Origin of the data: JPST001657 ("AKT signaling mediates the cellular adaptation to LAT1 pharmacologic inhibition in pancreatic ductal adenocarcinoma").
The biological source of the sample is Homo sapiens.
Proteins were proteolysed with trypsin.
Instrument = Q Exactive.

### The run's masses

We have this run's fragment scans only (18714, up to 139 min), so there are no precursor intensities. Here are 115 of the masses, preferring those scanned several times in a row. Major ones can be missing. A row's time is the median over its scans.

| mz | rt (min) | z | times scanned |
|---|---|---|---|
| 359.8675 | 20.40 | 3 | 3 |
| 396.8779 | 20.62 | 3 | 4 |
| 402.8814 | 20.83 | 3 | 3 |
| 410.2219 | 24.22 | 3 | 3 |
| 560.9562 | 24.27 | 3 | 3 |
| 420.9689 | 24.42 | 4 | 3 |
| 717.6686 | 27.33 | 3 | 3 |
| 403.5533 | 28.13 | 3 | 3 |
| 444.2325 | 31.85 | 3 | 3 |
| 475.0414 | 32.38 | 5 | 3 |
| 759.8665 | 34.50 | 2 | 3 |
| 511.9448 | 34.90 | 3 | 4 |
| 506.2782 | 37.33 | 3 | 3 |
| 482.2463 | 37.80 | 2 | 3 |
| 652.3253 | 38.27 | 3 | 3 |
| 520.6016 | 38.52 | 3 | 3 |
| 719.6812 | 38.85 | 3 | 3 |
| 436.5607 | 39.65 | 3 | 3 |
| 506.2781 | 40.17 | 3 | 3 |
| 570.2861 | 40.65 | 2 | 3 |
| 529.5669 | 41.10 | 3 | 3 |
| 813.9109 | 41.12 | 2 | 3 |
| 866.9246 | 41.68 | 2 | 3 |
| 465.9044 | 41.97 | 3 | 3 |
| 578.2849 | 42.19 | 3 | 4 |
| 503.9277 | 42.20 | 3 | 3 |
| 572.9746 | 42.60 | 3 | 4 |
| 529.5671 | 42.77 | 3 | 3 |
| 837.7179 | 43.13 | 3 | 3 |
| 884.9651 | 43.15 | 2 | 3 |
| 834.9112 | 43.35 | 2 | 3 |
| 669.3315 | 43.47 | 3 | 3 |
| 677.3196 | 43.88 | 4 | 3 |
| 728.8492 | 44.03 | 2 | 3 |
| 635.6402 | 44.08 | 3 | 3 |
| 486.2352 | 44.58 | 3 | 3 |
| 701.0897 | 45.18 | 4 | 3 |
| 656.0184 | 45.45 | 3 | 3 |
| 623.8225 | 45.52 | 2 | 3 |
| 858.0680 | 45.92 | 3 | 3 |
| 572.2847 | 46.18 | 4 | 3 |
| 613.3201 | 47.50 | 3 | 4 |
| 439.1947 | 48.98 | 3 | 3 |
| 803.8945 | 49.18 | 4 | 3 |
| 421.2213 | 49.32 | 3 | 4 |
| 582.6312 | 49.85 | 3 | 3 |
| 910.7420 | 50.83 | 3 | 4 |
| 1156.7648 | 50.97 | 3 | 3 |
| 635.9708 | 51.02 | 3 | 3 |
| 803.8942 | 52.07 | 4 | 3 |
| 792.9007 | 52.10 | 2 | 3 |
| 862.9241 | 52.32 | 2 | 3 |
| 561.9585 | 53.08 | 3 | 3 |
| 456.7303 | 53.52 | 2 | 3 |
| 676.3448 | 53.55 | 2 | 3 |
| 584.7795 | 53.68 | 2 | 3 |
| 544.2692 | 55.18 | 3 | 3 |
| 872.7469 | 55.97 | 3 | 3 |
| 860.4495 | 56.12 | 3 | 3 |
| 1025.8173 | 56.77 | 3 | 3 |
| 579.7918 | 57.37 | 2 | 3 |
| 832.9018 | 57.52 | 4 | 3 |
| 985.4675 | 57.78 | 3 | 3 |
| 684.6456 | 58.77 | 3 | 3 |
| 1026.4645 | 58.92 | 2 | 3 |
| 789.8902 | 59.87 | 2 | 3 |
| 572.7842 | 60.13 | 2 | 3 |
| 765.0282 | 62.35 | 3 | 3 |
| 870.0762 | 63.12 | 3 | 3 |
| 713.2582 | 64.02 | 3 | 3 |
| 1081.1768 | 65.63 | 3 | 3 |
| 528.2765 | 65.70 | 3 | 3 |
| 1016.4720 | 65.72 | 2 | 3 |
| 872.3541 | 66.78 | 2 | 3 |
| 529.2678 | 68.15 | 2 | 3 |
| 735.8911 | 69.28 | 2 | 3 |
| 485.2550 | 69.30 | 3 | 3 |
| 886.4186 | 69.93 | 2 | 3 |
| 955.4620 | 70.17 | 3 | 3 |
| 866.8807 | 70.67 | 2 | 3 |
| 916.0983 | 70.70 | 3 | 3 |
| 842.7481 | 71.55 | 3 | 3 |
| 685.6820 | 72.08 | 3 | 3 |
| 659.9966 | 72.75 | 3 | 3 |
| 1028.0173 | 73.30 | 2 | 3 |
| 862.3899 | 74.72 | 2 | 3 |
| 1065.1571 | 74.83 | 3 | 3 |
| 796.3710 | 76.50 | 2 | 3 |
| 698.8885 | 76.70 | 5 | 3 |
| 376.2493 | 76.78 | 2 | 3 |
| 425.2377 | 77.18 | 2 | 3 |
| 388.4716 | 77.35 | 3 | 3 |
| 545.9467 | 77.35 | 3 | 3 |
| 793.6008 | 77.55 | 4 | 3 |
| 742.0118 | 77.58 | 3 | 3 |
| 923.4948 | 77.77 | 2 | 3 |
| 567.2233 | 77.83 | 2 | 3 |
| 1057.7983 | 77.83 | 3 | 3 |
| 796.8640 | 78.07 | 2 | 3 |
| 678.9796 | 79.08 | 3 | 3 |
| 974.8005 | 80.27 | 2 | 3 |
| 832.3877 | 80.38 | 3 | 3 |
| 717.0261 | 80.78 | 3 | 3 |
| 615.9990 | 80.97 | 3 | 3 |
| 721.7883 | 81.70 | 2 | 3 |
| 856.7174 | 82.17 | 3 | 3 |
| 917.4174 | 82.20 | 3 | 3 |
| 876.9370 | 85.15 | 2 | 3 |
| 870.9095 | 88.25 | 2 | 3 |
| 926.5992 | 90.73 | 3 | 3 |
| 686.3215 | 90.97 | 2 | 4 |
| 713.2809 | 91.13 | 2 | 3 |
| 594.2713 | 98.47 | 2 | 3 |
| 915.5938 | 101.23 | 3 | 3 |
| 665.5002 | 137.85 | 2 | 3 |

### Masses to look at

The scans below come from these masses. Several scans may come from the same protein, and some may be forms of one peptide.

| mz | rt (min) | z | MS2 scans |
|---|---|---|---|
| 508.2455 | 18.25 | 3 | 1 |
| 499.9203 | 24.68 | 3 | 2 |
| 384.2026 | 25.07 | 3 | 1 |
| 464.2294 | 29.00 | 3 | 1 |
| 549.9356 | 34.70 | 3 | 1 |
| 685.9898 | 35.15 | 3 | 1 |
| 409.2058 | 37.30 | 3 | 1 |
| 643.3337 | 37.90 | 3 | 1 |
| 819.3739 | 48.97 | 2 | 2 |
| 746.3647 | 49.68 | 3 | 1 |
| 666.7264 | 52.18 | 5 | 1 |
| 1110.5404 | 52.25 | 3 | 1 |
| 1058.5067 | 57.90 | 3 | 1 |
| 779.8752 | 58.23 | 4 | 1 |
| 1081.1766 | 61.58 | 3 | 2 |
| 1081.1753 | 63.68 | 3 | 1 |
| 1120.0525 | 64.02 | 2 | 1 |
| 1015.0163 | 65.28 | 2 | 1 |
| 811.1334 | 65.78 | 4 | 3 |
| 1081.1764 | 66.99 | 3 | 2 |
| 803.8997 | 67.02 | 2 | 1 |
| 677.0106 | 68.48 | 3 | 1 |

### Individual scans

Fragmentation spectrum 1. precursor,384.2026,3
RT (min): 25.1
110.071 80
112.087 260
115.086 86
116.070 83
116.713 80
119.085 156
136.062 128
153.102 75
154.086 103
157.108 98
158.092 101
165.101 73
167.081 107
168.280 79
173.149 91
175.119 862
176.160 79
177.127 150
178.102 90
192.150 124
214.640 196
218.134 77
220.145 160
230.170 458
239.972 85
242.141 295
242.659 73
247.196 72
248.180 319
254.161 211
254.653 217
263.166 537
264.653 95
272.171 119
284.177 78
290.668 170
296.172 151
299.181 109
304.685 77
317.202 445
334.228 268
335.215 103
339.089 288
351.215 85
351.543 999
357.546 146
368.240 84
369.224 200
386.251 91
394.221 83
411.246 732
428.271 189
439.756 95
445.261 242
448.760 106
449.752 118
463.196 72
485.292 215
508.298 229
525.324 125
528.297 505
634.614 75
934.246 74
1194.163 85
Annotated peaks:
- y1, 175.119
- y3, 428.271
- y3++, 214.640
- y4, 525.324
- y4++, 263.166
- b1, 317.202
- b2, 445.261
- y1-H2O, 157.108
- y1-NH3, 158.092
- y3-NH3, 411.246
- y4-NH3, 508.298
- y4-NH3++, 254.653
- y5-H3PO4++, 304.685
- b3-H3PO4, 528.297
- b6-H3PO4++, 439.756
- precursor-H3PO4+++, 351.543
- PR internal, 254.161
- PPR internal, 351.215
- Imm-R-NH3, 112.087
- intact tag, 230.170
Rank 1: [TMT6plex]-SQT[Phospho]PPRR
Conf.: 0.99
Next best: n/a
Source protein: Serine/arginine repetitive matrix protein 2 (SRRM2, Q9UQ35)

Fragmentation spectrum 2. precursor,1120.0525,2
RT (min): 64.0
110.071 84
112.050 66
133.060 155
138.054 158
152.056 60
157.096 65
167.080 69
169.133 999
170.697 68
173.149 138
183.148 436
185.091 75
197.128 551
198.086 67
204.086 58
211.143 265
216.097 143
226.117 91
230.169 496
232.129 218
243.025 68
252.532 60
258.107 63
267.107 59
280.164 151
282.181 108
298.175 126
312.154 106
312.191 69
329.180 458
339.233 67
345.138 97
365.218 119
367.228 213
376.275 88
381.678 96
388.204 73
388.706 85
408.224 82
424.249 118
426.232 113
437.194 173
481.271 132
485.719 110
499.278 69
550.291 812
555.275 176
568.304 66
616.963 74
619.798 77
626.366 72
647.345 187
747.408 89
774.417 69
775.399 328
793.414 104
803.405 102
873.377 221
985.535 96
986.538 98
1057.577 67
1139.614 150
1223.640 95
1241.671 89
Annotated peaks:
- y1, 133.060
- y2, 232.129
- y3, 329.180
- b1, 367.228
- b2, 424.249
- b3, 481.271
- b6, 873.377
- y3-NH3, 312.154
- b4-H3PO4, 550.291
- b5-H3PO4, 647.345
- b6-H3PO4, 775.399
- b8-H3PO4, 985.535
- a1, 339.233
- PLS-H2O internal, 280.164
- PLA internal, 282.181
- PLS internal, 298.175
- TPL internal, 312.191
- SQE internal, 345.138
- PLSQ internal, 426.232
- PLSQE internal, 555.275
- Imm-H, 110.071
- intact tag, 230.169
- b8-H3PO4 M+1, 986.538
Rank 1: [TMT6plex]-HGGS[Phospho]PQPLATTPLSQEPVN
Conf.: 0.90
Next best: n/a
Source protein: Serine/arginine repetitive matrix protein 2 (SRRM2, Q9UQ35)

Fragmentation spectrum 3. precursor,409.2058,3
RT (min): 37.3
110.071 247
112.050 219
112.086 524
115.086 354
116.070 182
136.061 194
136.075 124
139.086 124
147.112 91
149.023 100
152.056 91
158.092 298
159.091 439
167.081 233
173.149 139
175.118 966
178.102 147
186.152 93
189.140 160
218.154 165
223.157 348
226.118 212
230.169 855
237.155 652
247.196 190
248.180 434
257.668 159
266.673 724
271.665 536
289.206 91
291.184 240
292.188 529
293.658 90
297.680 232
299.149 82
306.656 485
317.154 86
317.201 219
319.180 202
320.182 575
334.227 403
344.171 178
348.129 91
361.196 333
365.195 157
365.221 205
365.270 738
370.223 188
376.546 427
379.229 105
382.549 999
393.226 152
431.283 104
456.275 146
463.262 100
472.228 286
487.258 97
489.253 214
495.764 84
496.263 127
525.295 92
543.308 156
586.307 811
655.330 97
Annotated peaks:
- y1, 175.118
- y2, 361.196
- y3, 489.253
- y4, 586.307
- y4++, 293.658
- b1, 317.201
- b2++, 237.155
- y1-NH3, 158.092
- y2-NH3, 344.171
- y3-NH3, 472.228
- y5-H3PO4, 655.330
- b2-NH3, 456.275
- b3-H3PO4++, 271.665
- a1, 289.206
- precursor-H3PO4+++, 376.546
- Imm-R-NH3, 112.086
- Imm-W, 159.091
- intact tag, 230.169
Rank 1: [TMT6plex]-SRS[Phospho]PQWR
Conf.: 0.99
Next best: n/a
Source protein: Serine/arginine repetitive matrix protein 2 (SRRM2, Q9UQ35)

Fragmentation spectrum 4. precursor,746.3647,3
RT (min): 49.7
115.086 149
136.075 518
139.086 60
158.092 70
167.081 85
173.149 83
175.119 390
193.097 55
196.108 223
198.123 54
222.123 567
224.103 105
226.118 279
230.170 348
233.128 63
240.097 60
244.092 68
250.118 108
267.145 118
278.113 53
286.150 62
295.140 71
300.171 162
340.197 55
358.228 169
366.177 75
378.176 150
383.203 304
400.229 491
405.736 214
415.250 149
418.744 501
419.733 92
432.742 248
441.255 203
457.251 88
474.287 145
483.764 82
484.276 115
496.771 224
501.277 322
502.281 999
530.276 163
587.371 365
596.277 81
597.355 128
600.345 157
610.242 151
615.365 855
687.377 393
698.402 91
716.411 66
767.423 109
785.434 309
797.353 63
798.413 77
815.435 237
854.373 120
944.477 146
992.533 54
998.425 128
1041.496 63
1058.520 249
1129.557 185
Annotated peaks:
- y1, 175.119
- y3, 400.229
- y4, 501.277
- y5, 600.345
- y6, 687.377
- y7, 815.435
- y8, 944.477
- y9, 1058.520
- y10, 1129.557
- b1, 358.228
- b2, 415.250
- b3, 502.281
- b4, 615.365
- b5, 716.411
- y1-NH3, 158.092
- y2-NH3, 286.150
- y3-NH3, 383.203
- y7-NH3, 798.413
- y9-NH3, 1041.496
- b3-H2O, 484.276
- b4-H2O, 597.355
- b5-H2O, 698.402
- b6-H3PO4, 785.434
- a3, 474.287
- a4, 587.371
- PQ-CO internal, 198.123
- PQ internal, 226.118
- NE internal, 244.092
- intact tag, 230.170
Rank 1: [TMT6plex]-QGSITS[Phospho]PQANEQSVTPQR
Conf.: 0.98
Next best: n/a
Source protein: Serine/arginine repetitive matrix protein 2 (SRRM2, Q9UQ35)

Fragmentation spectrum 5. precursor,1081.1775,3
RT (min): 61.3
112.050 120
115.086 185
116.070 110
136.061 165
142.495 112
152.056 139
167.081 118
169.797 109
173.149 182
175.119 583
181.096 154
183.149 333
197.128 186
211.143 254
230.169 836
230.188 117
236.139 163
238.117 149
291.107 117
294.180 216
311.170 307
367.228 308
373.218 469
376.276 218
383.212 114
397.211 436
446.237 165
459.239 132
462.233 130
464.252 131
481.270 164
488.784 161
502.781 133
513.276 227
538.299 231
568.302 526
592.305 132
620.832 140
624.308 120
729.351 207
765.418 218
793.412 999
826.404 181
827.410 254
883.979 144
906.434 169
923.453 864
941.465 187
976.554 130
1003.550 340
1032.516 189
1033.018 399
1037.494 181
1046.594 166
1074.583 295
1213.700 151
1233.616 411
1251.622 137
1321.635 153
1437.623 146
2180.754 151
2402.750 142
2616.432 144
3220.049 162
Annotated peaks:
- y1, 175.119
- y3, 373.218
- b1, 367.228
- b3, 481.270
- b4, 568.302
- b6, 793.412
- b6++, 397.211
- b8, 1003.550
- b9, 1074.583
- b14++, 827.410
- b22++, 1251.622
- y5-H3PO4, 513.276
- y7-H3PO4, 729.351
- y8-H3PO4, 826.404
- y9-H3PO4, 923.453
- y9-H3PO4++, 462.233
- y10-H3PO4, 1037.494
- y12-H3PO4, 1233.616
- a6, 765.418
- a9, 1046.594
- PL-CO internal, 183.149
- PV internal, 197.128
- PL internal, 211.143
- PVN internal, 311.170
- PVNPPS internal, 592.305
- intact tag, 230.169
Rank 1: [TMT6plex]-HGGSPQPLATT[Phospho]PLSQEPVNPPSEAS[Phospho]PTR
Conf.: 0.70
Next best: [TMT6plex]-HGGSPQPLAT[Phospho]TPLSQEPVNPPSEAS[Phospho]PTR 0.20; [TMT6plex]-HGGSPQPLATTPLS[Phospho]QEPVNPPSEAS[Phospho]PTR 0.10
Positional isomers that this scan does not fully resolve.
Source protein: Serine/arginine repetitive matrix protein 2 (SRRM2, Q9UQ35)

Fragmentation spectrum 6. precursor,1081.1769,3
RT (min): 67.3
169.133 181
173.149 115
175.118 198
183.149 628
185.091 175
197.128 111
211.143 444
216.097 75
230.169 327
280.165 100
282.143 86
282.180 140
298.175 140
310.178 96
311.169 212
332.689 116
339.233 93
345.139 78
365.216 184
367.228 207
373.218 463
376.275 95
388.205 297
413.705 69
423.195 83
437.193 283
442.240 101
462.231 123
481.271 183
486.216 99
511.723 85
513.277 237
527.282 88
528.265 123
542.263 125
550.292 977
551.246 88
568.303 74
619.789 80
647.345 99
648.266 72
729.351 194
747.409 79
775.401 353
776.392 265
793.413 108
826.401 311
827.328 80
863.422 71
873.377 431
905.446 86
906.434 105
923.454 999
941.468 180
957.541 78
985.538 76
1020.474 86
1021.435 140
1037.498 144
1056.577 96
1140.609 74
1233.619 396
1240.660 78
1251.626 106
Against scan 2, this peptide measures about 1002.42 Da heavier. The peaks in common include scan 2's b1, b3 and b6.
Annotated peaks:
- y1, 175.118
- y3, 373.218
- y7, 827.328
- y9, 1021.435
- b1, 367.228
- b3, 481.271
- b4, 648.266
- b6, 873.377
- b6++, 437.193
- b8++, 542.263
- b22++, 1251.626
- y4-H3PO4, 442.240
- y5-H3PO4, 513.277
- y7-H3PO4, 729.351
- y8-H3PO4, 826.401
- y8-H3PO4++, 413.705
- y9-H3PO4, 923.454
- y9-H3PO4++, 462.231
- y10-H3PO4, 1037.498
- y12-H3PO4, 1233.619
- b4-H3PO4, 550.292
- b5-H3PO4, 647.345
- b6-H3PO4, 775.401
- b6-H3PO4++, 388.205
- b8-H3PO4, 985.538
- b9-H3PO4, 1056.577
- b10-NH3++, 619.789
- a1, 339.233
- PV-CO internal, 169.133
- PL-CO internal, 183.149
- PS internal, 185.091
- PV internal, 197.128
- PL internal, 211.143
- SQ internal, 216.097
- PLS-H2O internal, 280.165
- PPS internal, 282.143
- PLA internal, 282.180
- PLS internal, 298.175
- PVN internal, 311.169
- SQE internal, 345.139
- intact tag, 230.169
Rank 1: [TMT6plex]-HGGS[Phospho]PQPLATTPLSQEPVNPPSEAS[Phospho]PTR
Conf.: 0.99
Next best: n/a
Source protein: Serine/arginine repetitive matrix protein 2 (SRRM2, Q9UQ35)

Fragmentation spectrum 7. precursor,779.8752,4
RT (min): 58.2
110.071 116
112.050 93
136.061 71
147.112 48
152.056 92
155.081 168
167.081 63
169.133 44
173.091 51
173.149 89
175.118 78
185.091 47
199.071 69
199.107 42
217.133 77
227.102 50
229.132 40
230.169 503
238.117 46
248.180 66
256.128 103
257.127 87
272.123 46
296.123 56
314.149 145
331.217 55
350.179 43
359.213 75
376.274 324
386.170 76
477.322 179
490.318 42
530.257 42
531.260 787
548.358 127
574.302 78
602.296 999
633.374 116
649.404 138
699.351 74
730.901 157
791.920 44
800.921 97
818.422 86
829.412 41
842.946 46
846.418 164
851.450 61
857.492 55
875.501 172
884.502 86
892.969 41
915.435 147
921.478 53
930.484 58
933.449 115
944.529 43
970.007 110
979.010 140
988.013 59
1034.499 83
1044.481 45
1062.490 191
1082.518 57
Annotated peaks:
- y1, 376.274
- y2, 477.322
- y3, 548.358
- y4, 649.404
- y6, 875.501
- b1, 359.213
- b3, 531.260
- b4, 602.296
- b5, 699.351
- b6, 846.418
- b7, 933.449
- b8, 1062.490
- y6-H2O, 857.492
- y7-H3PO4, 944.529
- y13-H3PO4++, 800.921
- y14-H3PO4++, 851.450
- y16-H3PO4++, 930.484
- y17-H3PO4++, 979.010
- b7-H2O, 915.435
- b8-H2O, 1044.481
- a1, 331.217
- a4, 574.302
- a6, 818.422
- a8, 1034.499
- PG internal, 155.081
- PS-H2O internal, 167.081
- TA internal, 173.091
- PS internal, 185.091
- EP-CO internal, 199.107
- EP internal, 227.102
- PGT-H2O internal, 238.117
- PGT internal, 256.128
- intact tag, 230.169
Rank 1: [TMT6plex]-EGDAPFSEPGTTSTQRPSS[Phospho]PETATK[TMT6plex]
Conf.: 0.75
Next best: [TMT6plex]-EGDAPFSEPGTTSTQRPS[Phospho]SPETATK[TMT6plex] 0.10; [TMT6plex]-EGDAPFSEPGTTS[Phospho]TQRPSSPETATK[TMT6plex] 0.05
Positional isomers that this scan does not fully resolve.
Source protein: Serine/arginine repetitive matrix protein 2 (SRRM2, Q9UQ35)

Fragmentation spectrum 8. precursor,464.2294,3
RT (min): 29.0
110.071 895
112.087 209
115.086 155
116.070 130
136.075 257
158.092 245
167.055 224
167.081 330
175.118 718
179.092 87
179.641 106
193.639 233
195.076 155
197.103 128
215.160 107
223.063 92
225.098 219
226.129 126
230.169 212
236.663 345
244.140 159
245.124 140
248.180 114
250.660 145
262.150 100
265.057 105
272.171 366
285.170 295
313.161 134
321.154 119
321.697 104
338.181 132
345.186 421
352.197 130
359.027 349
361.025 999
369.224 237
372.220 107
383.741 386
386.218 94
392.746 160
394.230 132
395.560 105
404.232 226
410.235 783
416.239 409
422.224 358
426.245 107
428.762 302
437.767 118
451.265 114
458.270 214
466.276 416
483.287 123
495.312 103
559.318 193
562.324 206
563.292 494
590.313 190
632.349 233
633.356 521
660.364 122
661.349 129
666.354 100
Annotated peaks:
- y1, 175.118
- y2, 262.150
- b1++, 193.639
- b2++, 250.660
- y1-NH3, 158.092
- y2-H2O, 244.140
- y2-NH3, 245.124
- y3-CH4SO, 345.186
- y4-CH4SO, 458.270
- y5-CH4SO, 559.318
- y6-CH4SO, 660.364
- b2-NH3, 483.287
- b3-H3PO4++, 285.170
- b5-H3PO4++, 386.218
- Imm-R-NH3, 112.087
- intact tag, 230.169
Rank 1: [TMT6plex]-RNS[Phospho]TTIM[Oxidation]SR
Conf.: 0.55
Next best: [TMT6plex]-RNSTT[Phospho]IM[Oxidation]SR 0.15; [TMT6plex]-RNST[Phospho]TIM[Oxidation]SR 0.15
Positional isomers that this scan does not fully resolve.
Source protein: Isoform 3 of PABIR family member 2 (PABIR2, Q7Z309-3) (or a close relative)

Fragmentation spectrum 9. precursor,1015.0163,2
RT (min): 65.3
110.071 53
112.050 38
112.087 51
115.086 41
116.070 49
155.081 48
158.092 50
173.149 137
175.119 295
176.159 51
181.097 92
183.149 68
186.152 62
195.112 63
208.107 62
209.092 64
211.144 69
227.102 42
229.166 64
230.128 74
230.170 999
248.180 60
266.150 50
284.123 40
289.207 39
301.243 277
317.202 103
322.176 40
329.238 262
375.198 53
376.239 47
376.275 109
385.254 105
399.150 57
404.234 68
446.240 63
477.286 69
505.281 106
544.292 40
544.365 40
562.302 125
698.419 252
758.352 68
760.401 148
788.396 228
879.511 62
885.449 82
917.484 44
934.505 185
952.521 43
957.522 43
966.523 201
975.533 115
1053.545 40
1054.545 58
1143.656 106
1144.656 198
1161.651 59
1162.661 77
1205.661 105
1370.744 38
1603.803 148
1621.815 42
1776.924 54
Annotated peaks:
- y1, 175.119
- y3, 375.198
- y6, 698.419
- b1, 317.202
- b2, 404.234
- b3, 505.281
- b4, 562.302
- b6, 788.396
- b7, 885.449
- b9, 1053.545
- y1-NH3, 158.092
- y11-H3PO4, 1143.656
- b4-H2O, 544.292
- a1, 289.207
- a2, 376.239
- a3, 477.286
- a6, 760.401
- PPA internal, 266.150
- GPE internal, 284.123
- Imm-R-NH3, 112.087
- intact tag, 230.170
Rank 1: [TMT6plex]-SSTGPEPPAPT[Phospho]PLLAER
Conf.: 0.99
Next best: n/a
Source protein: Serine/arginine repetitive matrix protein 2 (SRRM2, Q9UQ35)

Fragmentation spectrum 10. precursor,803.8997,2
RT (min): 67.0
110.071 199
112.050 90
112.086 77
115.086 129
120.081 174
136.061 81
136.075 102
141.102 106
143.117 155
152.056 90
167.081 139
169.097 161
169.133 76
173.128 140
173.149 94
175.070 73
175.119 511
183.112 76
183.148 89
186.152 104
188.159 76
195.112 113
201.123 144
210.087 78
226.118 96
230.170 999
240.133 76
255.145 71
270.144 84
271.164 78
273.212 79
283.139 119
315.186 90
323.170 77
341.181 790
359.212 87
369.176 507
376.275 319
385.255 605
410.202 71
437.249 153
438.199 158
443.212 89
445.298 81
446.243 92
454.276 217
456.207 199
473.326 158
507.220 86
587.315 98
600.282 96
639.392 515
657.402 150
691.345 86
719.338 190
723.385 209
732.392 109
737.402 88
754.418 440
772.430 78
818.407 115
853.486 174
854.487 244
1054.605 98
Annotated peaks:
- y1, 175.119
- y6, 732.392
- b1, 359.212
- b2, 446.243
- Imm-R-NH3, 112.086
- intact tag, 230.170
Rank 1: [TMT6plex]-ESGSPMGEVEISR
Conf.: 0.55
Next best: n/a
Source protein: Isoform 2 of Stress-induced-phosphoprotein 1 (STIP1, P31948-2), if the peptide is right

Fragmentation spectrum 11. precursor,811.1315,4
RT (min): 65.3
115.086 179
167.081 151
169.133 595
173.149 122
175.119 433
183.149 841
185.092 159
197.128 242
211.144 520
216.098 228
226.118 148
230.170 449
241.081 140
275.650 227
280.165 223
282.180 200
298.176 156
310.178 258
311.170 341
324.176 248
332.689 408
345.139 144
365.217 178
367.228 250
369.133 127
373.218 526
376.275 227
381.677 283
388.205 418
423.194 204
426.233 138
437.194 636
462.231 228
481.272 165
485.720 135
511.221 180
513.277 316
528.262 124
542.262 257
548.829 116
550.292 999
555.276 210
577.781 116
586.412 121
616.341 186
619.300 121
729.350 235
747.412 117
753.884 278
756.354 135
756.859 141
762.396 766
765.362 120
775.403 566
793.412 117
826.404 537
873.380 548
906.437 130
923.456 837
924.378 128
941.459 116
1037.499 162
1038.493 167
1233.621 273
Same neutral mass as scan 6, in a different charge state, but 2 min earlier. Recurring here: that scan's b1, b3, b6, b6++, b8++, y1 and y3.
Annotated peaks:
- y1, 175.119
- y3, 373.218
- y8, 924.378
- y9++, 511.221
- b1, 367.228
- b3, 481.272
- b6, 873.380
- b6++, 437.194
- b7++, 485.720
- b8++, 542.262
- b9++, 577.781
- y5-H3PO4, 513.277
- y7-H3PO4, 729.350
- y8-H3PO4, 826.404
- y9-H3PO4, 923.456
- y9-H3PO4++, 462.231
- y10-H3PO4, 1037.499
- y12-H3PO4, 1233.621
- b4-H3PO4, 550.292
- b4-H3PO4++, 275.650
- b5-H3PO4++, 324.176
- b6-H3PO4, 775.403
- b6-H3PO4++, 388.205
- b10-H2O++, 619.300
- PS-H2O internal, 167.081
- PV-CO internal, 169.133
- PL-CO internal, 183.149
- PS internal, 185.092
- PV internal, 197.128
- PL internal, 211.144
- SQ internal, 216.098
- PQ internal, 226.118
- PLS-H2O internal, 280.165
- PLA internal, 282.180
- PLS internal, 298.176
- PVN internal, 311.170
- SQE internal, 345.139
- PLSQ internal, 426.233
- PLSQE internal, 555.276
- intact tag, 230.170
- y10-H3PO4 M+1, 1038.493
Rank 1: [TMT6plex]-HGGS[Phospho]PQPLATTPLSQEPVNPPSEAS[Phospho]PTR
Conf.: 0.98
Next best: n/a
Source protein: Serine/arginine repetitive matrix protein 2 (SRRM2, Q9UQ35)

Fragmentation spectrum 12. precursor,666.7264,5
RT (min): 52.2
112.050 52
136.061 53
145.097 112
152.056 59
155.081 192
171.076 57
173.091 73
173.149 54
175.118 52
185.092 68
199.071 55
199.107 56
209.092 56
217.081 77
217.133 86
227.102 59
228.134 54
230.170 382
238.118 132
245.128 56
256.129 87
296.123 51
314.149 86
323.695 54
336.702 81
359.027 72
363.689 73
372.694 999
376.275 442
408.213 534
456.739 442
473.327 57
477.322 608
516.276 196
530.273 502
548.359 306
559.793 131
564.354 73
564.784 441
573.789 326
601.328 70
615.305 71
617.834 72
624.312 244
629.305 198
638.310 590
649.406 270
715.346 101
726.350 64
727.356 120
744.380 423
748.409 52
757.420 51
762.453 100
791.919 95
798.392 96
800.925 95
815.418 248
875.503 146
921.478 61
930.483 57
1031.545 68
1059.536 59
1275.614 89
Annotated peaks:
- y1, 376.275
- y2, 477.322
- y3, 548.359
- y4, 649.406
- y6, 875.503
- b5, 744.380
- b5++, 372.694
- b6, 815.418
- b6++, 408.213
- b7++, 456.739
- b8, 1059.536
- b8++, 530.273
- b9++, 573.789
- b10, 1275.614
- b10++, 638.310
- b12++, 715.346
- y8-H3PO4, 1031.545
- y8-H3PO4++, 516.276
- y13-H3PO4++, 800.925
- y16-H3PO4++, 930.483
- b5-NH3, 727.356
- b5-H2O++, 363.689
- b6-NH3, 798.392
- b9-H2O++, 564.784
- b10-H2O++, 629.305
- TA-CO internal, 145.097
- PG internal, 155.081
- TA internal, 173.091
- PS internal, 185.092
- SE-H2O internal, 199.071
- EP-CO internal, 199.107
- EP-H2O internal, 209.092
- SE internal, 217.081
- PF-CO internal, 217.133
- EP internal, 227.102
- PGT-H2O internal, 238.118
- PF internal, 245.128
- PGT internal, 256.129
- intact tag, 230.170
Rank 1: [TMT6plex]-RGEGDAPFSEPGTTSTQRPSS[Phospho]PETATK[TMT6plex]
Conf.: 0.60
Next best: [TMT6plex]-RGEGDAPFSEPGTTSTQRPS[Phospho]SPETATK[TMT6plex] 0.15; [TMT6plex]-RGEGDAPFSEPGTTST[Phospho]QRPSSPETATK[TMT6plex] 0.10; [TMT6plex]-RGEGDAPFSEPGTTS[Phospho]TQRPSSPETATK[TMT6plex] 0.10
Positional isomers that this scan does not fully resolve.
Source protein: Serine/arginine repetitive matrix protein 2 (SRRM2, Q9UQ35)

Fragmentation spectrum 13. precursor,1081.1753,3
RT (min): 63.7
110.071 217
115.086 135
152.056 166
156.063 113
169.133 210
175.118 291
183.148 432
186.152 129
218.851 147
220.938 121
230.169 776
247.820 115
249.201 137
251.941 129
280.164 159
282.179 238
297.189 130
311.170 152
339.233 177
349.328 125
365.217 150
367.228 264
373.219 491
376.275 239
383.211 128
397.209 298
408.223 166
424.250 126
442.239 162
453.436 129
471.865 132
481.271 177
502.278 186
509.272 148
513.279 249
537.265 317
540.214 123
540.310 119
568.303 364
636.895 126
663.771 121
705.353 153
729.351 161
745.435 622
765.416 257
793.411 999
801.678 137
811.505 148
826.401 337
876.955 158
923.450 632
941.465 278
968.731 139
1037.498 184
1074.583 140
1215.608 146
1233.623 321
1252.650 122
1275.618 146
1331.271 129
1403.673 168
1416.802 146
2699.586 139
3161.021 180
Same precursor as scan 6, but 4 min earlier. A modification may sit on another residue here, which would move the fragments between the two sites. Shared peaks include scan 6's b1, b3, y1 and y3.
Annotated peaks:
- y1, 175.118
- y3, 373.219
- y4, 540.214
- b1, 367.228
- b2, 424.250
- b3, 481.271
- b4, 568.303
- b6, 793.411
- b6++, 397.209
- b8++, 502.278
- b9, 1074.583
- y4-H3PO4, 442.239
- y5-H3PO4, 513.279
- y7-H3PO4, 729.351
- y8-H3PO4, 826.401
- y9-H3PO4, 923.450
- y10-H3PO4, 1037.498
- y12-H3PO4, 1233.623
- a1, 339.233
- a4, 540.310
- a6, 765.416
- PLA internal, 282.179
- PVN internal, 311.170
- PVNP internal, 408.223
- Imm-H, 110.071
- intact tag, 230.169
Rank 1: [TMT6plex]-HGGSPQPLATT[Phospho]PLSQEPVNPPSEAS[Phospho]PTR
Conf.: 0.65
Next best: [TMT6plex]-HGGSPQPLAT[Phospho]TPLSQEPVNPPSEAS[Phospho]PTR 0.15; [TMT6plex]-HGGSPQPLATTPLS[Phospho]QEPVNPPSEAS[Phospho]PTR 0.15
Positional isomers that this scan does not fully resolve.
Source protein: Serine/arginine repetitive matrix protein 2 (SRRM2, Q9UQ35)

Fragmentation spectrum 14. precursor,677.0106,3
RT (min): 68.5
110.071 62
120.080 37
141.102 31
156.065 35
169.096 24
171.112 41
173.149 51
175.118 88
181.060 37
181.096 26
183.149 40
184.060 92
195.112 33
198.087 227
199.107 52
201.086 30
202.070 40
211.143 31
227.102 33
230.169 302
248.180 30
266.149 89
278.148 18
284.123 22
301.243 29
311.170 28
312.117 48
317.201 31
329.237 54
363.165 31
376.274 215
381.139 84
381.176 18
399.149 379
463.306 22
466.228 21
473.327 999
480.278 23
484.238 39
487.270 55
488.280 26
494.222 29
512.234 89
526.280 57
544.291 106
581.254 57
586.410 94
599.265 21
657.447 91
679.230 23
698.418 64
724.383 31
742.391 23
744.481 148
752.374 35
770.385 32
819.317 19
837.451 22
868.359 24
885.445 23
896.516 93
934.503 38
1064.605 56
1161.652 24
Annotated peaks:
- y1, 175.118
- y4, 488.280
- y6, 698.418
- y8, 896.516
- y10, 1064.605
- y11, 1161.652
- b1, 317.201
- b6, 868.359
- b3-H3PO4, 487.270
- b4-H3PO4, 544.291
- b6-H3PO4, 770.385
- intact tag, 230.169
Rank 1: [TMT6plex]-SST[Phospho]GPEPPAPTPLLAER
Conf.: 0.50
Next best: [TMT6plex]-SS[Phospho]TGPEPPAPTPLLAER 0.40
Positional isomers that this scan does not fully resolve.
Source protein: Serine/arginine repetitive matrix protein 2 (SRRM2, Q9UQ35)

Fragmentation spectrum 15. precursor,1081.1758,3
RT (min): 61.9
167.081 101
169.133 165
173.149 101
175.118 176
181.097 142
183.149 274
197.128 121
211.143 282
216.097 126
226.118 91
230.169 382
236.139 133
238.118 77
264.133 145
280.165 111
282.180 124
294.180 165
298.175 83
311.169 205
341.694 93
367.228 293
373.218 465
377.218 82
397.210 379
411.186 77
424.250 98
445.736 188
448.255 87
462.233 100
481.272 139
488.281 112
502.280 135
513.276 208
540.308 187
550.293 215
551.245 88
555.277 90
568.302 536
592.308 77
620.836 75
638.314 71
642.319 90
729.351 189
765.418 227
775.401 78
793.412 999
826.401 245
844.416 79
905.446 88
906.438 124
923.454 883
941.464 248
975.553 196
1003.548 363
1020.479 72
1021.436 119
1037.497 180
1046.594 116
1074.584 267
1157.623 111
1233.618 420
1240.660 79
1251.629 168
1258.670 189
Same precursor as scan 6, but 5 min earlier. A modification may sit on another residue here, which would move the fragments between the two sites. Recurring here: scan 6's b1, b3, y1, y3 and y9.
Annotated peaks:
- y1, 175.118
- y3, 373.218
- y9, 1021.436
- b1, 367.228
- b2, 424.250
- b3, 481.272
- b4, 568.302
- b6, 793.412
- b6++, 397.210
- b7++, 445.736
- b8, 1003.548
- b8++, 502.280
- b9, 1074.584
- y5-H3PO4, 513.276
- y6-H3PO4, 642.319
- y7-H3PO4, 729.351
- y8-H3PO4, 826.401
- y9-H3PO4, 923.454
- y9-H3PO4++, 462.233
- y10-H3PO4, 1037.497
- y12-H3PO4, 1233.618
- b4-H2O, 550.293
- b6-H2O, 775.401
- b10-H2O, 1157.623
- b11-H3PO4, 1258.670
- a4, 540.308
- a6, 765.418
- a8, 975.553
- a9, 1046.594
- PV-CO internal, 169.133
- PL-CO internal, 183.149
- PV internal, 197.128
- PL internal, 211.143
- SQ internal, 216.097
- PQ internal, 226.118
- PLS-H2O internal, 280.165
- PLA internal, 282.180
- PLS internal, 298.175
- PVN internal, 311.169
- PPSE internal, 411.186
- PLSQE internal, 555.277
- PVNPPS internal, 592.308
- intact tag, 230.169
Rank 1: [TMT6plex]-HGGSPQPLATT[Phospho]PLSQEPVNPPSEAS[Phospho]PTR
Conf.: 0.70
Next best: [TMT6plex]-HGGSPQPLATTPLS[Phospho]QEPVNPPSEAS[Phospho]PTR 0.15; [TMT6plex]-HGGSPQPLAT[Phospho]TPLSQEPVNPPSEAS[Phospho]PTR 0.15
Positional isomers that this scan does not fully resolve.
Source protein: Serine/arginine repetitive matrix protein 2 (SRRM2, Q9UQ35)

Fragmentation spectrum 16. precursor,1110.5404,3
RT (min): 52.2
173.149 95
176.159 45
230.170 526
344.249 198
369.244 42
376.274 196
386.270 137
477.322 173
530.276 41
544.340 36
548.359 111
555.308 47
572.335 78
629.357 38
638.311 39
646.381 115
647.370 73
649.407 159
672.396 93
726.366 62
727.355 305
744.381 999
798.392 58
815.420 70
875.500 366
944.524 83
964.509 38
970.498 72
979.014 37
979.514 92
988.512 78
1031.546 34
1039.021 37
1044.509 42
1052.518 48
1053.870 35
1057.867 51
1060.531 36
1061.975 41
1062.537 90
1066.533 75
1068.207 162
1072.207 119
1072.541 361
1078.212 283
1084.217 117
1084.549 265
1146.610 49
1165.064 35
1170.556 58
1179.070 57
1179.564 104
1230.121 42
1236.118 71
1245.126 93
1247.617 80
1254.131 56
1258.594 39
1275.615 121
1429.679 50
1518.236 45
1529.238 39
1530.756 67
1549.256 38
Annotated peaks:
- y1, 376.274
- y2, 477.322
- y3, 548.359
- y4, 649.407
- y6, 875.500
- b1, 386.270
- b3, 572.335
- b4, 629.357
- b5, 744.381
- b6, 815.420
- b8++, 530.276
- b10, 1275.615
- b10++, 638.311
- b12, 1429.679
- b18++, 1052.518
- y7-H3PO4, 944.524
- y8-H3PO4, 1031.546
- y17-H3PO4++, 979.014
- b3-NH3, 555.308
- b5-H2O, 726.366
- b5-NH3, 727.355
- b6-NH3, 798.392
- b10-NH3, 1258.594
- b21-H3PO4++, 1179.070
- a3, 544.340
- a10, 1247.617
- intact tag, 230.170
- b21-H3PO4++ M+1, 1179.564
Rank 1: [TMT6plex]-RGEGDAPFSEPGTTSTQRPSS[Phospho]PETATK[TMT6plex]
Conf.: 0.90
Next best: n/a
Source protein: Serine/arginine repetitive matrix protein 2 (SRRM2, Q9UQ35)

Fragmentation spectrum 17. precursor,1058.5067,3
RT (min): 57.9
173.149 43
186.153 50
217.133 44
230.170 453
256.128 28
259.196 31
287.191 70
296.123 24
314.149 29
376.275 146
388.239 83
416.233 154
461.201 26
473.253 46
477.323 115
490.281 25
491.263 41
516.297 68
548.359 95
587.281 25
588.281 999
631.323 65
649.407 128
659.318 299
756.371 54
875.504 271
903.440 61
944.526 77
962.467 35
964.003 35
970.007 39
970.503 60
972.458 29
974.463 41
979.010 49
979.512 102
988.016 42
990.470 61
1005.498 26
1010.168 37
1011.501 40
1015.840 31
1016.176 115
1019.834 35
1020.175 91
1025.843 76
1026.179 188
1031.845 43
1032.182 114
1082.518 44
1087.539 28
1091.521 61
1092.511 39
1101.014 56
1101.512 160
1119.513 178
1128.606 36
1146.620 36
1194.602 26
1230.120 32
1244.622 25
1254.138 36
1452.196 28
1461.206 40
Relative to scan 16, this peptide measures about 156.10 Da lighter. Recurring here: that scan's y1, y2, y3, y4 and y6. Moved by the same mass: that scan's b3 to 416.233 (b2 here), b4 to 473.253 (b3 here), b5 to 588.281 (b4 here), b6 to 659.318 (b5 here), b10 to 1119.513 (b9 here).
Annotated peaks:
- y1, 376.275
- y2, 477.323
- y3, 548.359
- y4, 649.407
- y6, 875.504
- y18++, 1092.511
- b1, 287.191
- b2, 416.233
- b3, 473.253
- b4, 588.281
- b5, 659.318
- b6, 756.371
- b7, 903.440
- b8, 990.470
- b9, 1119.513
- b17++, 974.463
- y7-H3PO4, 944.526
- y9-H3PO4, 1128.606
- y17-H3PO4++, 979.010
- y22-H3PO4++, 1244.622
- b8-H2O, 972.458
- b9-H2O, 1101.512
- b20-H3PO4++, 1101.014
- a1, 259.196
- a2, 388.239
- a5, 631.323
- a9, 1091.521
- precursor-H3PO4+++, 1025.843
- PGT internal, 256.128
- PFSE internal, 461.201
- intact tag, 230.170
- y17-H3PO4++ M+1, 979.512
- precursor-H3PO4+++ M+1, 1026.179
Rank 1: [TMT6plex]-GEGDAPFSEPGTTSTQRPSS[Phospho]PETATK[TMT6plex]
Conf.: 0.85
Next best: n/a
Source protein: Serine/arginine repetitive matrix protein 2 (SRRM2, Q9UQ35)

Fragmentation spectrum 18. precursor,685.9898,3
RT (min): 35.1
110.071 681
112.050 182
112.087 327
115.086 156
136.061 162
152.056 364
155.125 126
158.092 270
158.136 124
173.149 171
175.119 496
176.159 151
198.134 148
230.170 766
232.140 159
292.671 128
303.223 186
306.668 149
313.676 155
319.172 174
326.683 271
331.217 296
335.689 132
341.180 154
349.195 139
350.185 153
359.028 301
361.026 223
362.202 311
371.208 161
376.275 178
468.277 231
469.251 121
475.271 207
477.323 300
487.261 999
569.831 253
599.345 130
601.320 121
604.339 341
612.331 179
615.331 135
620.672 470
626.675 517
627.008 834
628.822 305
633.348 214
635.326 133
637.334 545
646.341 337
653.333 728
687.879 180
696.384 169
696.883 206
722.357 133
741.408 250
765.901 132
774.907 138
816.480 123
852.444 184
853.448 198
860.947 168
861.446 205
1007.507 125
Annotated peaks:
- y1, 175.119
- y2, 232.140
- y3, 319.172
- y5, 487.261
- b1, 331.217
- b2, 468.277
- b4++, 335.689
- b5, 741.408
- b5++, 371.208
- b9++, 569.831
- b10++, 653.333
- y1-NH3, 158.092
- y5-H2O, 469.251
- b4-H2O++, 326.683
- b5-H2O++, 362.202
- b10-H3PO4++, 604.339
- a1, 303.223
- Imm-H, 110.071
- Imm-R-NH3, 112.087
- intact tag, 230.170
Rank 1: [TMT6plex]-THTTALAGRS[Phospho]PS[Phospho]PASGR
Conf.: 0.95
Next best: n/a
Source protein: Serine/arginine repetitive matrix protein 2 (SRRM2, Q9UQ35)

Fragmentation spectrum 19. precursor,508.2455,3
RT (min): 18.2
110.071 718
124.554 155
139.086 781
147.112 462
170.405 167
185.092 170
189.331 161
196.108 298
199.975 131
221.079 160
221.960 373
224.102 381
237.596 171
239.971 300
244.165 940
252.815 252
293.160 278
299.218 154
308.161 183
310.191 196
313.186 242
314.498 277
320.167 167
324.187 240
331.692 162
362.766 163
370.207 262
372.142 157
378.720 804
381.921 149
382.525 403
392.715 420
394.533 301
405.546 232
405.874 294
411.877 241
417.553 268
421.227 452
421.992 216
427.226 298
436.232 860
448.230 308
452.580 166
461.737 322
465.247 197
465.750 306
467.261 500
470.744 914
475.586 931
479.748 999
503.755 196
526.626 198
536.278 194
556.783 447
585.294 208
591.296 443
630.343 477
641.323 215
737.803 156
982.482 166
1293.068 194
Annotated peaks: no assignments
Rank 1: unknown

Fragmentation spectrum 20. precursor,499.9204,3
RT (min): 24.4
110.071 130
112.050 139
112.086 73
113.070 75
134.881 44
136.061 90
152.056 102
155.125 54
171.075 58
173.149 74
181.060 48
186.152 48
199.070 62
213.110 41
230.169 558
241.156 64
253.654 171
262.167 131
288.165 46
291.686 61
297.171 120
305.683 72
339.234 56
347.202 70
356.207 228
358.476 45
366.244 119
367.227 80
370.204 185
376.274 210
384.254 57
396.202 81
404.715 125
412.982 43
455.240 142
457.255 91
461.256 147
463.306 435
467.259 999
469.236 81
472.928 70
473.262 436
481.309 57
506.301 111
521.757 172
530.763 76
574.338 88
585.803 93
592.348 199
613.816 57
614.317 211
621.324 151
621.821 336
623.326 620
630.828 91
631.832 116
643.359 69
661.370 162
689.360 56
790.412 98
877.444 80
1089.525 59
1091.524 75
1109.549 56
Annotated peaks:
- y1, 376.274
- y2, 463.306
- y3, 592.348
- b1, 367.227
- b2++, 262.167
- b3++, 305.683
- b4++, 370.204
- y3-H2O, 574.338
- y3-NH3++, 288.165
- y4-H3PO4, 661.370
- y5-H3PO4, 790.412
- y6-H3PO4, 877.444
- b2-NH3, 506.301
- b2-NH3++, 253.654
- b3-NH3++, 297.171
- b5-H3PO4++, 404.715
- b6-H3PO4++, 469.236
- a1, 339.234
- precursor-H3PO4+++, 467.259
- Imm-H, 110.071
- Imm-R-NH3, 112.086
- intact tag, 230.169
Rank 1: [TMT6plex]-HRSES[Phospho]ESK[TMT6plex]
Conf.: 0.99
Next best: n/a
Source protein: Serine/arginine repetitive matrix protein 2 (SRRM2, Q9UQ35)

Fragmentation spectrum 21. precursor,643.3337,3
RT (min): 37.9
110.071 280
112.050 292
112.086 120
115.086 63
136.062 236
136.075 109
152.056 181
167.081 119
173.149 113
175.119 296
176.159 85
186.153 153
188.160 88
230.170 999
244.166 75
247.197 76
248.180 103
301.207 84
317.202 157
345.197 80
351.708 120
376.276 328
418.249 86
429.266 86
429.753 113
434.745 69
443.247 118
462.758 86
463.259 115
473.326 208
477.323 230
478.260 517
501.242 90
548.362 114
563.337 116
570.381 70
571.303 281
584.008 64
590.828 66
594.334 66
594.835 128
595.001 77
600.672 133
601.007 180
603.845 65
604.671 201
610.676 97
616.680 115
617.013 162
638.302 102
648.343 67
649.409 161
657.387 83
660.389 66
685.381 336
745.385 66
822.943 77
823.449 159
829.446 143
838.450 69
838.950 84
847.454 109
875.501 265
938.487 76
Annotated peaks:
- y1, 376.276
- y2, 477.323
- y3, 548.362
- y4, 649.409
- y6, 875.501
- b1, 317.202
- b2, 418.249
- b4++, 351.708
- b4-NH3, 685.381
- b6-H3PO4++, 434.745
- b7-H3PO4++, 478.260
- precursor-H3PO4+++, 610.676
- Imm-R-NH3, 112.086
- intact tag, 230.170
Rank 1: [TMT6plex]-STQRPS[Phospho]SPETATK[TMT6plex]
Conf.: 0.50
Next best: [TMT6plex]-STQRPSS[Phospho]PETATK[TMT6plex] 0.50
Positional isomers that this scan does not fully resolve.
Source protein: Serine/arginine repetitive matrix protein 2 (SRRM2, Q9UQ35)

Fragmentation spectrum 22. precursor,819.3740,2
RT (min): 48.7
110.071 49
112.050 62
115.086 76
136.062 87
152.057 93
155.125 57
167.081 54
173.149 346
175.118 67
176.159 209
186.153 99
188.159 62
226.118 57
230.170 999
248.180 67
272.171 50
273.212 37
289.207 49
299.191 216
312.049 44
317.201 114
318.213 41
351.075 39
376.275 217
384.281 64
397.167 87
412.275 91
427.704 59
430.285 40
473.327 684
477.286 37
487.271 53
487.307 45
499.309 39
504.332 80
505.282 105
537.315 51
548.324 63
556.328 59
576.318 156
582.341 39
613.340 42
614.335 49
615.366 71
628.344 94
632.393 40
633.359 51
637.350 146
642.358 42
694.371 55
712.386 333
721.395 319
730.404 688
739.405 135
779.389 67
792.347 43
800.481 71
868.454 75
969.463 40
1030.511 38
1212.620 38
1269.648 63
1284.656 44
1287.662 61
Annotated peaks:
- y1, 376.275
- y2, 473.327
- y3, 633.359
- y4, 730.404
- b1, 397.167
- y8-H3PO4, 1030.511
- b2-H3PO4, 412.275
- b3-H3PO4, 499.309
- b4-H3PO4, 556.328
- intact tag, 230.170
Rank 1: [TMT6plex]-S[Phospho]LSGSS[Phospho]PC[Carbamidomethyl]PK[TMT6plex]
Conf.: 0.60
Next best: [TMT6plex]-SLS[Phospho]GSS[Phospho]PC[Carbamidomethyl]PK[TMT6plex] 0.20; [TMT6plex]-S[Phospho]LSGS[Phospho]SPC[Carbamidomethyl]PK[TMT6plex] 0.10
Positional isomers that this scan does not fully resolve.
Source protein: Serine/arginine repetitive matrix protein 2 (SRRM2, Q9UQ35)

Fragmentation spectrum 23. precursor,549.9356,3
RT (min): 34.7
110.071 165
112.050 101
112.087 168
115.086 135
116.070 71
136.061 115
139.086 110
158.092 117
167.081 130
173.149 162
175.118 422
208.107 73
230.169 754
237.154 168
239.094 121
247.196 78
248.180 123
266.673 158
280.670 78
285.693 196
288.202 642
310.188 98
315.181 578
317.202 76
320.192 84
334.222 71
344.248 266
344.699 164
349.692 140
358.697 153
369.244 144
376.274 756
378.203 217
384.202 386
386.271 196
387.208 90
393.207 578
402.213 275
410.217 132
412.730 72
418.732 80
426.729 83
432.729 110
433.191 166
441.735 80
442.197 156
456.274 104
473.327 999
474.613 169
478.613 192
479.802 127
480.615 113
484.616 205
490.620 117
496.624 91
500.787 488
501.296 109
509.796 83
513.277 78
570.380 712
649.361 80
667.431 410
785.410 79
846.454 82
Annotated peaks:
- y1, 376.274
- y2, 473.327
- y3, 570.380
- y3++, 285.693
- y4, 667.431
- y4++, 334.222
- b1, 317.202
- b2++, 237.154
- b3++, 280.670
- b2-NH3, 456.274
- b4-H3PO4++, 315.181
- b5-H3PO4++, 358.697
- b6-H3PO4++, 442.197
- Imm-R-NH3, 112.087
- intact tag, 230.169
Rank 1: [TMT6plex]-SRSS[Phospho]SS[Phospho]PPPK[TMT6plex]
Conf.: 0.90
Next best: n/a
Source protein: Serine/arginine repetitive matrix protein 2 (SRRM2, Q9UQ35)

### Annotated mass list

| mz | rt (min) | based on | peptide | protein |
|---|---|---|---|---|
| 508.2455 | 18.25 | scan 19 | unknown | - |
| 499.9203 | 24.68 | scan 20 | [TMT6plex]-HRSES[Phospho]ESK[TMT6plex] | SRRM2 |
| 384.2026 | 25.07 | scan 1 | [TMT6plex]-SQT[Phospho]PPRR | SRRM2 |
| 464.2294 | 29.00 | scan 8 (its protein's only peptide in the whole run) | [TMT6plex]-RNS[Phospho]TTIM[Oxidation]SR (site uncertain) | PABIR2 (or a close relative) (rests on one peptide) |
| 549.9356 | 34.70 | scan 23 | [TMT6plex]-SRSS[Phospho]SS[Phospho]PPPK[TMT6plex] | SRRM2 |
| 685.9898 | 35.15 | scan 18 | [TMT6plex]-THTTALAGRS[Phospho]PS[Phospho]PASGR | SRRM2 |
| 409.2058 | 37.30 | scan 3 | [TMT6plex]-SRS[Phospho]PQWR | SRRM2 |
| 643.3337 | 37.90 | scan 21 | [TMT6plex]-STQRPS[Phospho]SPETATK[TMT6plex] (site uncertain) | SRRM2 |
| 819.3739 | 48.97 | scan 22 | [TMT6plex]-S[Phospho]LSGSS[Phospho]PC[Carbamidomethyl]PK[TMT6plex] (site uncertain) | SRRM2 |
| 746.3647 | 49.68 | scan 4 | [TMT6plex]-QGSITS[Phospho]PQANEQSVTPQR | SRRM2 |
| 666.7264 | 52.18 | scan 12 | [TMT6plex]-RGEGDAPFSEPGTTSTQRPSS[Phospho]PETATK[TMT6plex] (site uncertain) | SRRM2 |
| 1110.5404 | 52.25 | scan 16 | [TMT6plex]-RGEGDAPFSEPGTTSTQRPSS[Phospho]PETATK[TMT6plex] | SRRM2 |
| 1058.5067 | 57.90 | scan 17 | [TMT6plex]-GEGDAPFSEPGTTSTQRPSS[Phospho]PETATK[TMT6plex] | SRRM2 |
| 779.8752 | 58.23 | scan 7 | [TMT6plex]-EGDAPFSEPGTTSTQRPSS[Phospho]PETATK[TMT6plex] (site uncertain) | SRRM2 |
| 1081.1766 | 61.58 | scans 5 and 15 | [TMT6plex]-HGGSPQPLATT[Phospho]PLSQEPVNPPSEAS[Phospho]PTR (site uncertain) | SRRM2 |
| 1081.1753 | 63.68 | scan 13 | [TMT6plex]-HGGSPQPLATT[Phospho]PLSQEPVNPPSEAS[Phospho]PTR (site uncertain) | SRRM2 |
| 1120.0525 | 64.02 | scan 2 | [TMT6plex]-HGGS[Phospho]PQPLATTPLSQEPVN | SRRM2 |
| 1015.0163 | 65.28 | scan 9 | [TMT6plex]-SSTGPEPPAPT[Phospho]PLLAER | SRRM2 |
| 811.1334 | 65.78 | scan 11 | [TMT6plex]-HGGS[Phospho]PQPLATTPLSQEPVNPPSEAS[Phospho]PTR | SRRM2 |
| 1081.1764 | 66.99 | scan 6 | [TMT6plex]-HGGS[Phospho]PQPLATTPLSQEPVNPPSEAS[Phospho]PTR | SRRM2 |
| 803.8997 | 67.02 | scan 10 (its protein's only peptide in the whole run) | [TMT6plex]-ESGSPMGEVEISR (uncertain) | STIP1, if the peptide is right (rests on one peptide) |
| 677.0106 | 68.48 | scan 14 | [TMT6plex]-SST[Phospho]GPEPPAPTPLLAER (site uncertain) | SRRM2 |

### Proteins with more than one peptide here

- Scans 1, 2, 3, 4, 5, 6, 7, 9, 11, 12, 13, 14, 15, 16, 17, 18, 20, 21, 22 and 23: 14 peptides of Serine/arginine repetitive matrix protein 2 (SRRM2, Q9UQ35). These scans cover residues 218-225, 286-329, 357-401, 508-514, 778-787, 790-796, 815-824 and 852-869 of its 2752 residues.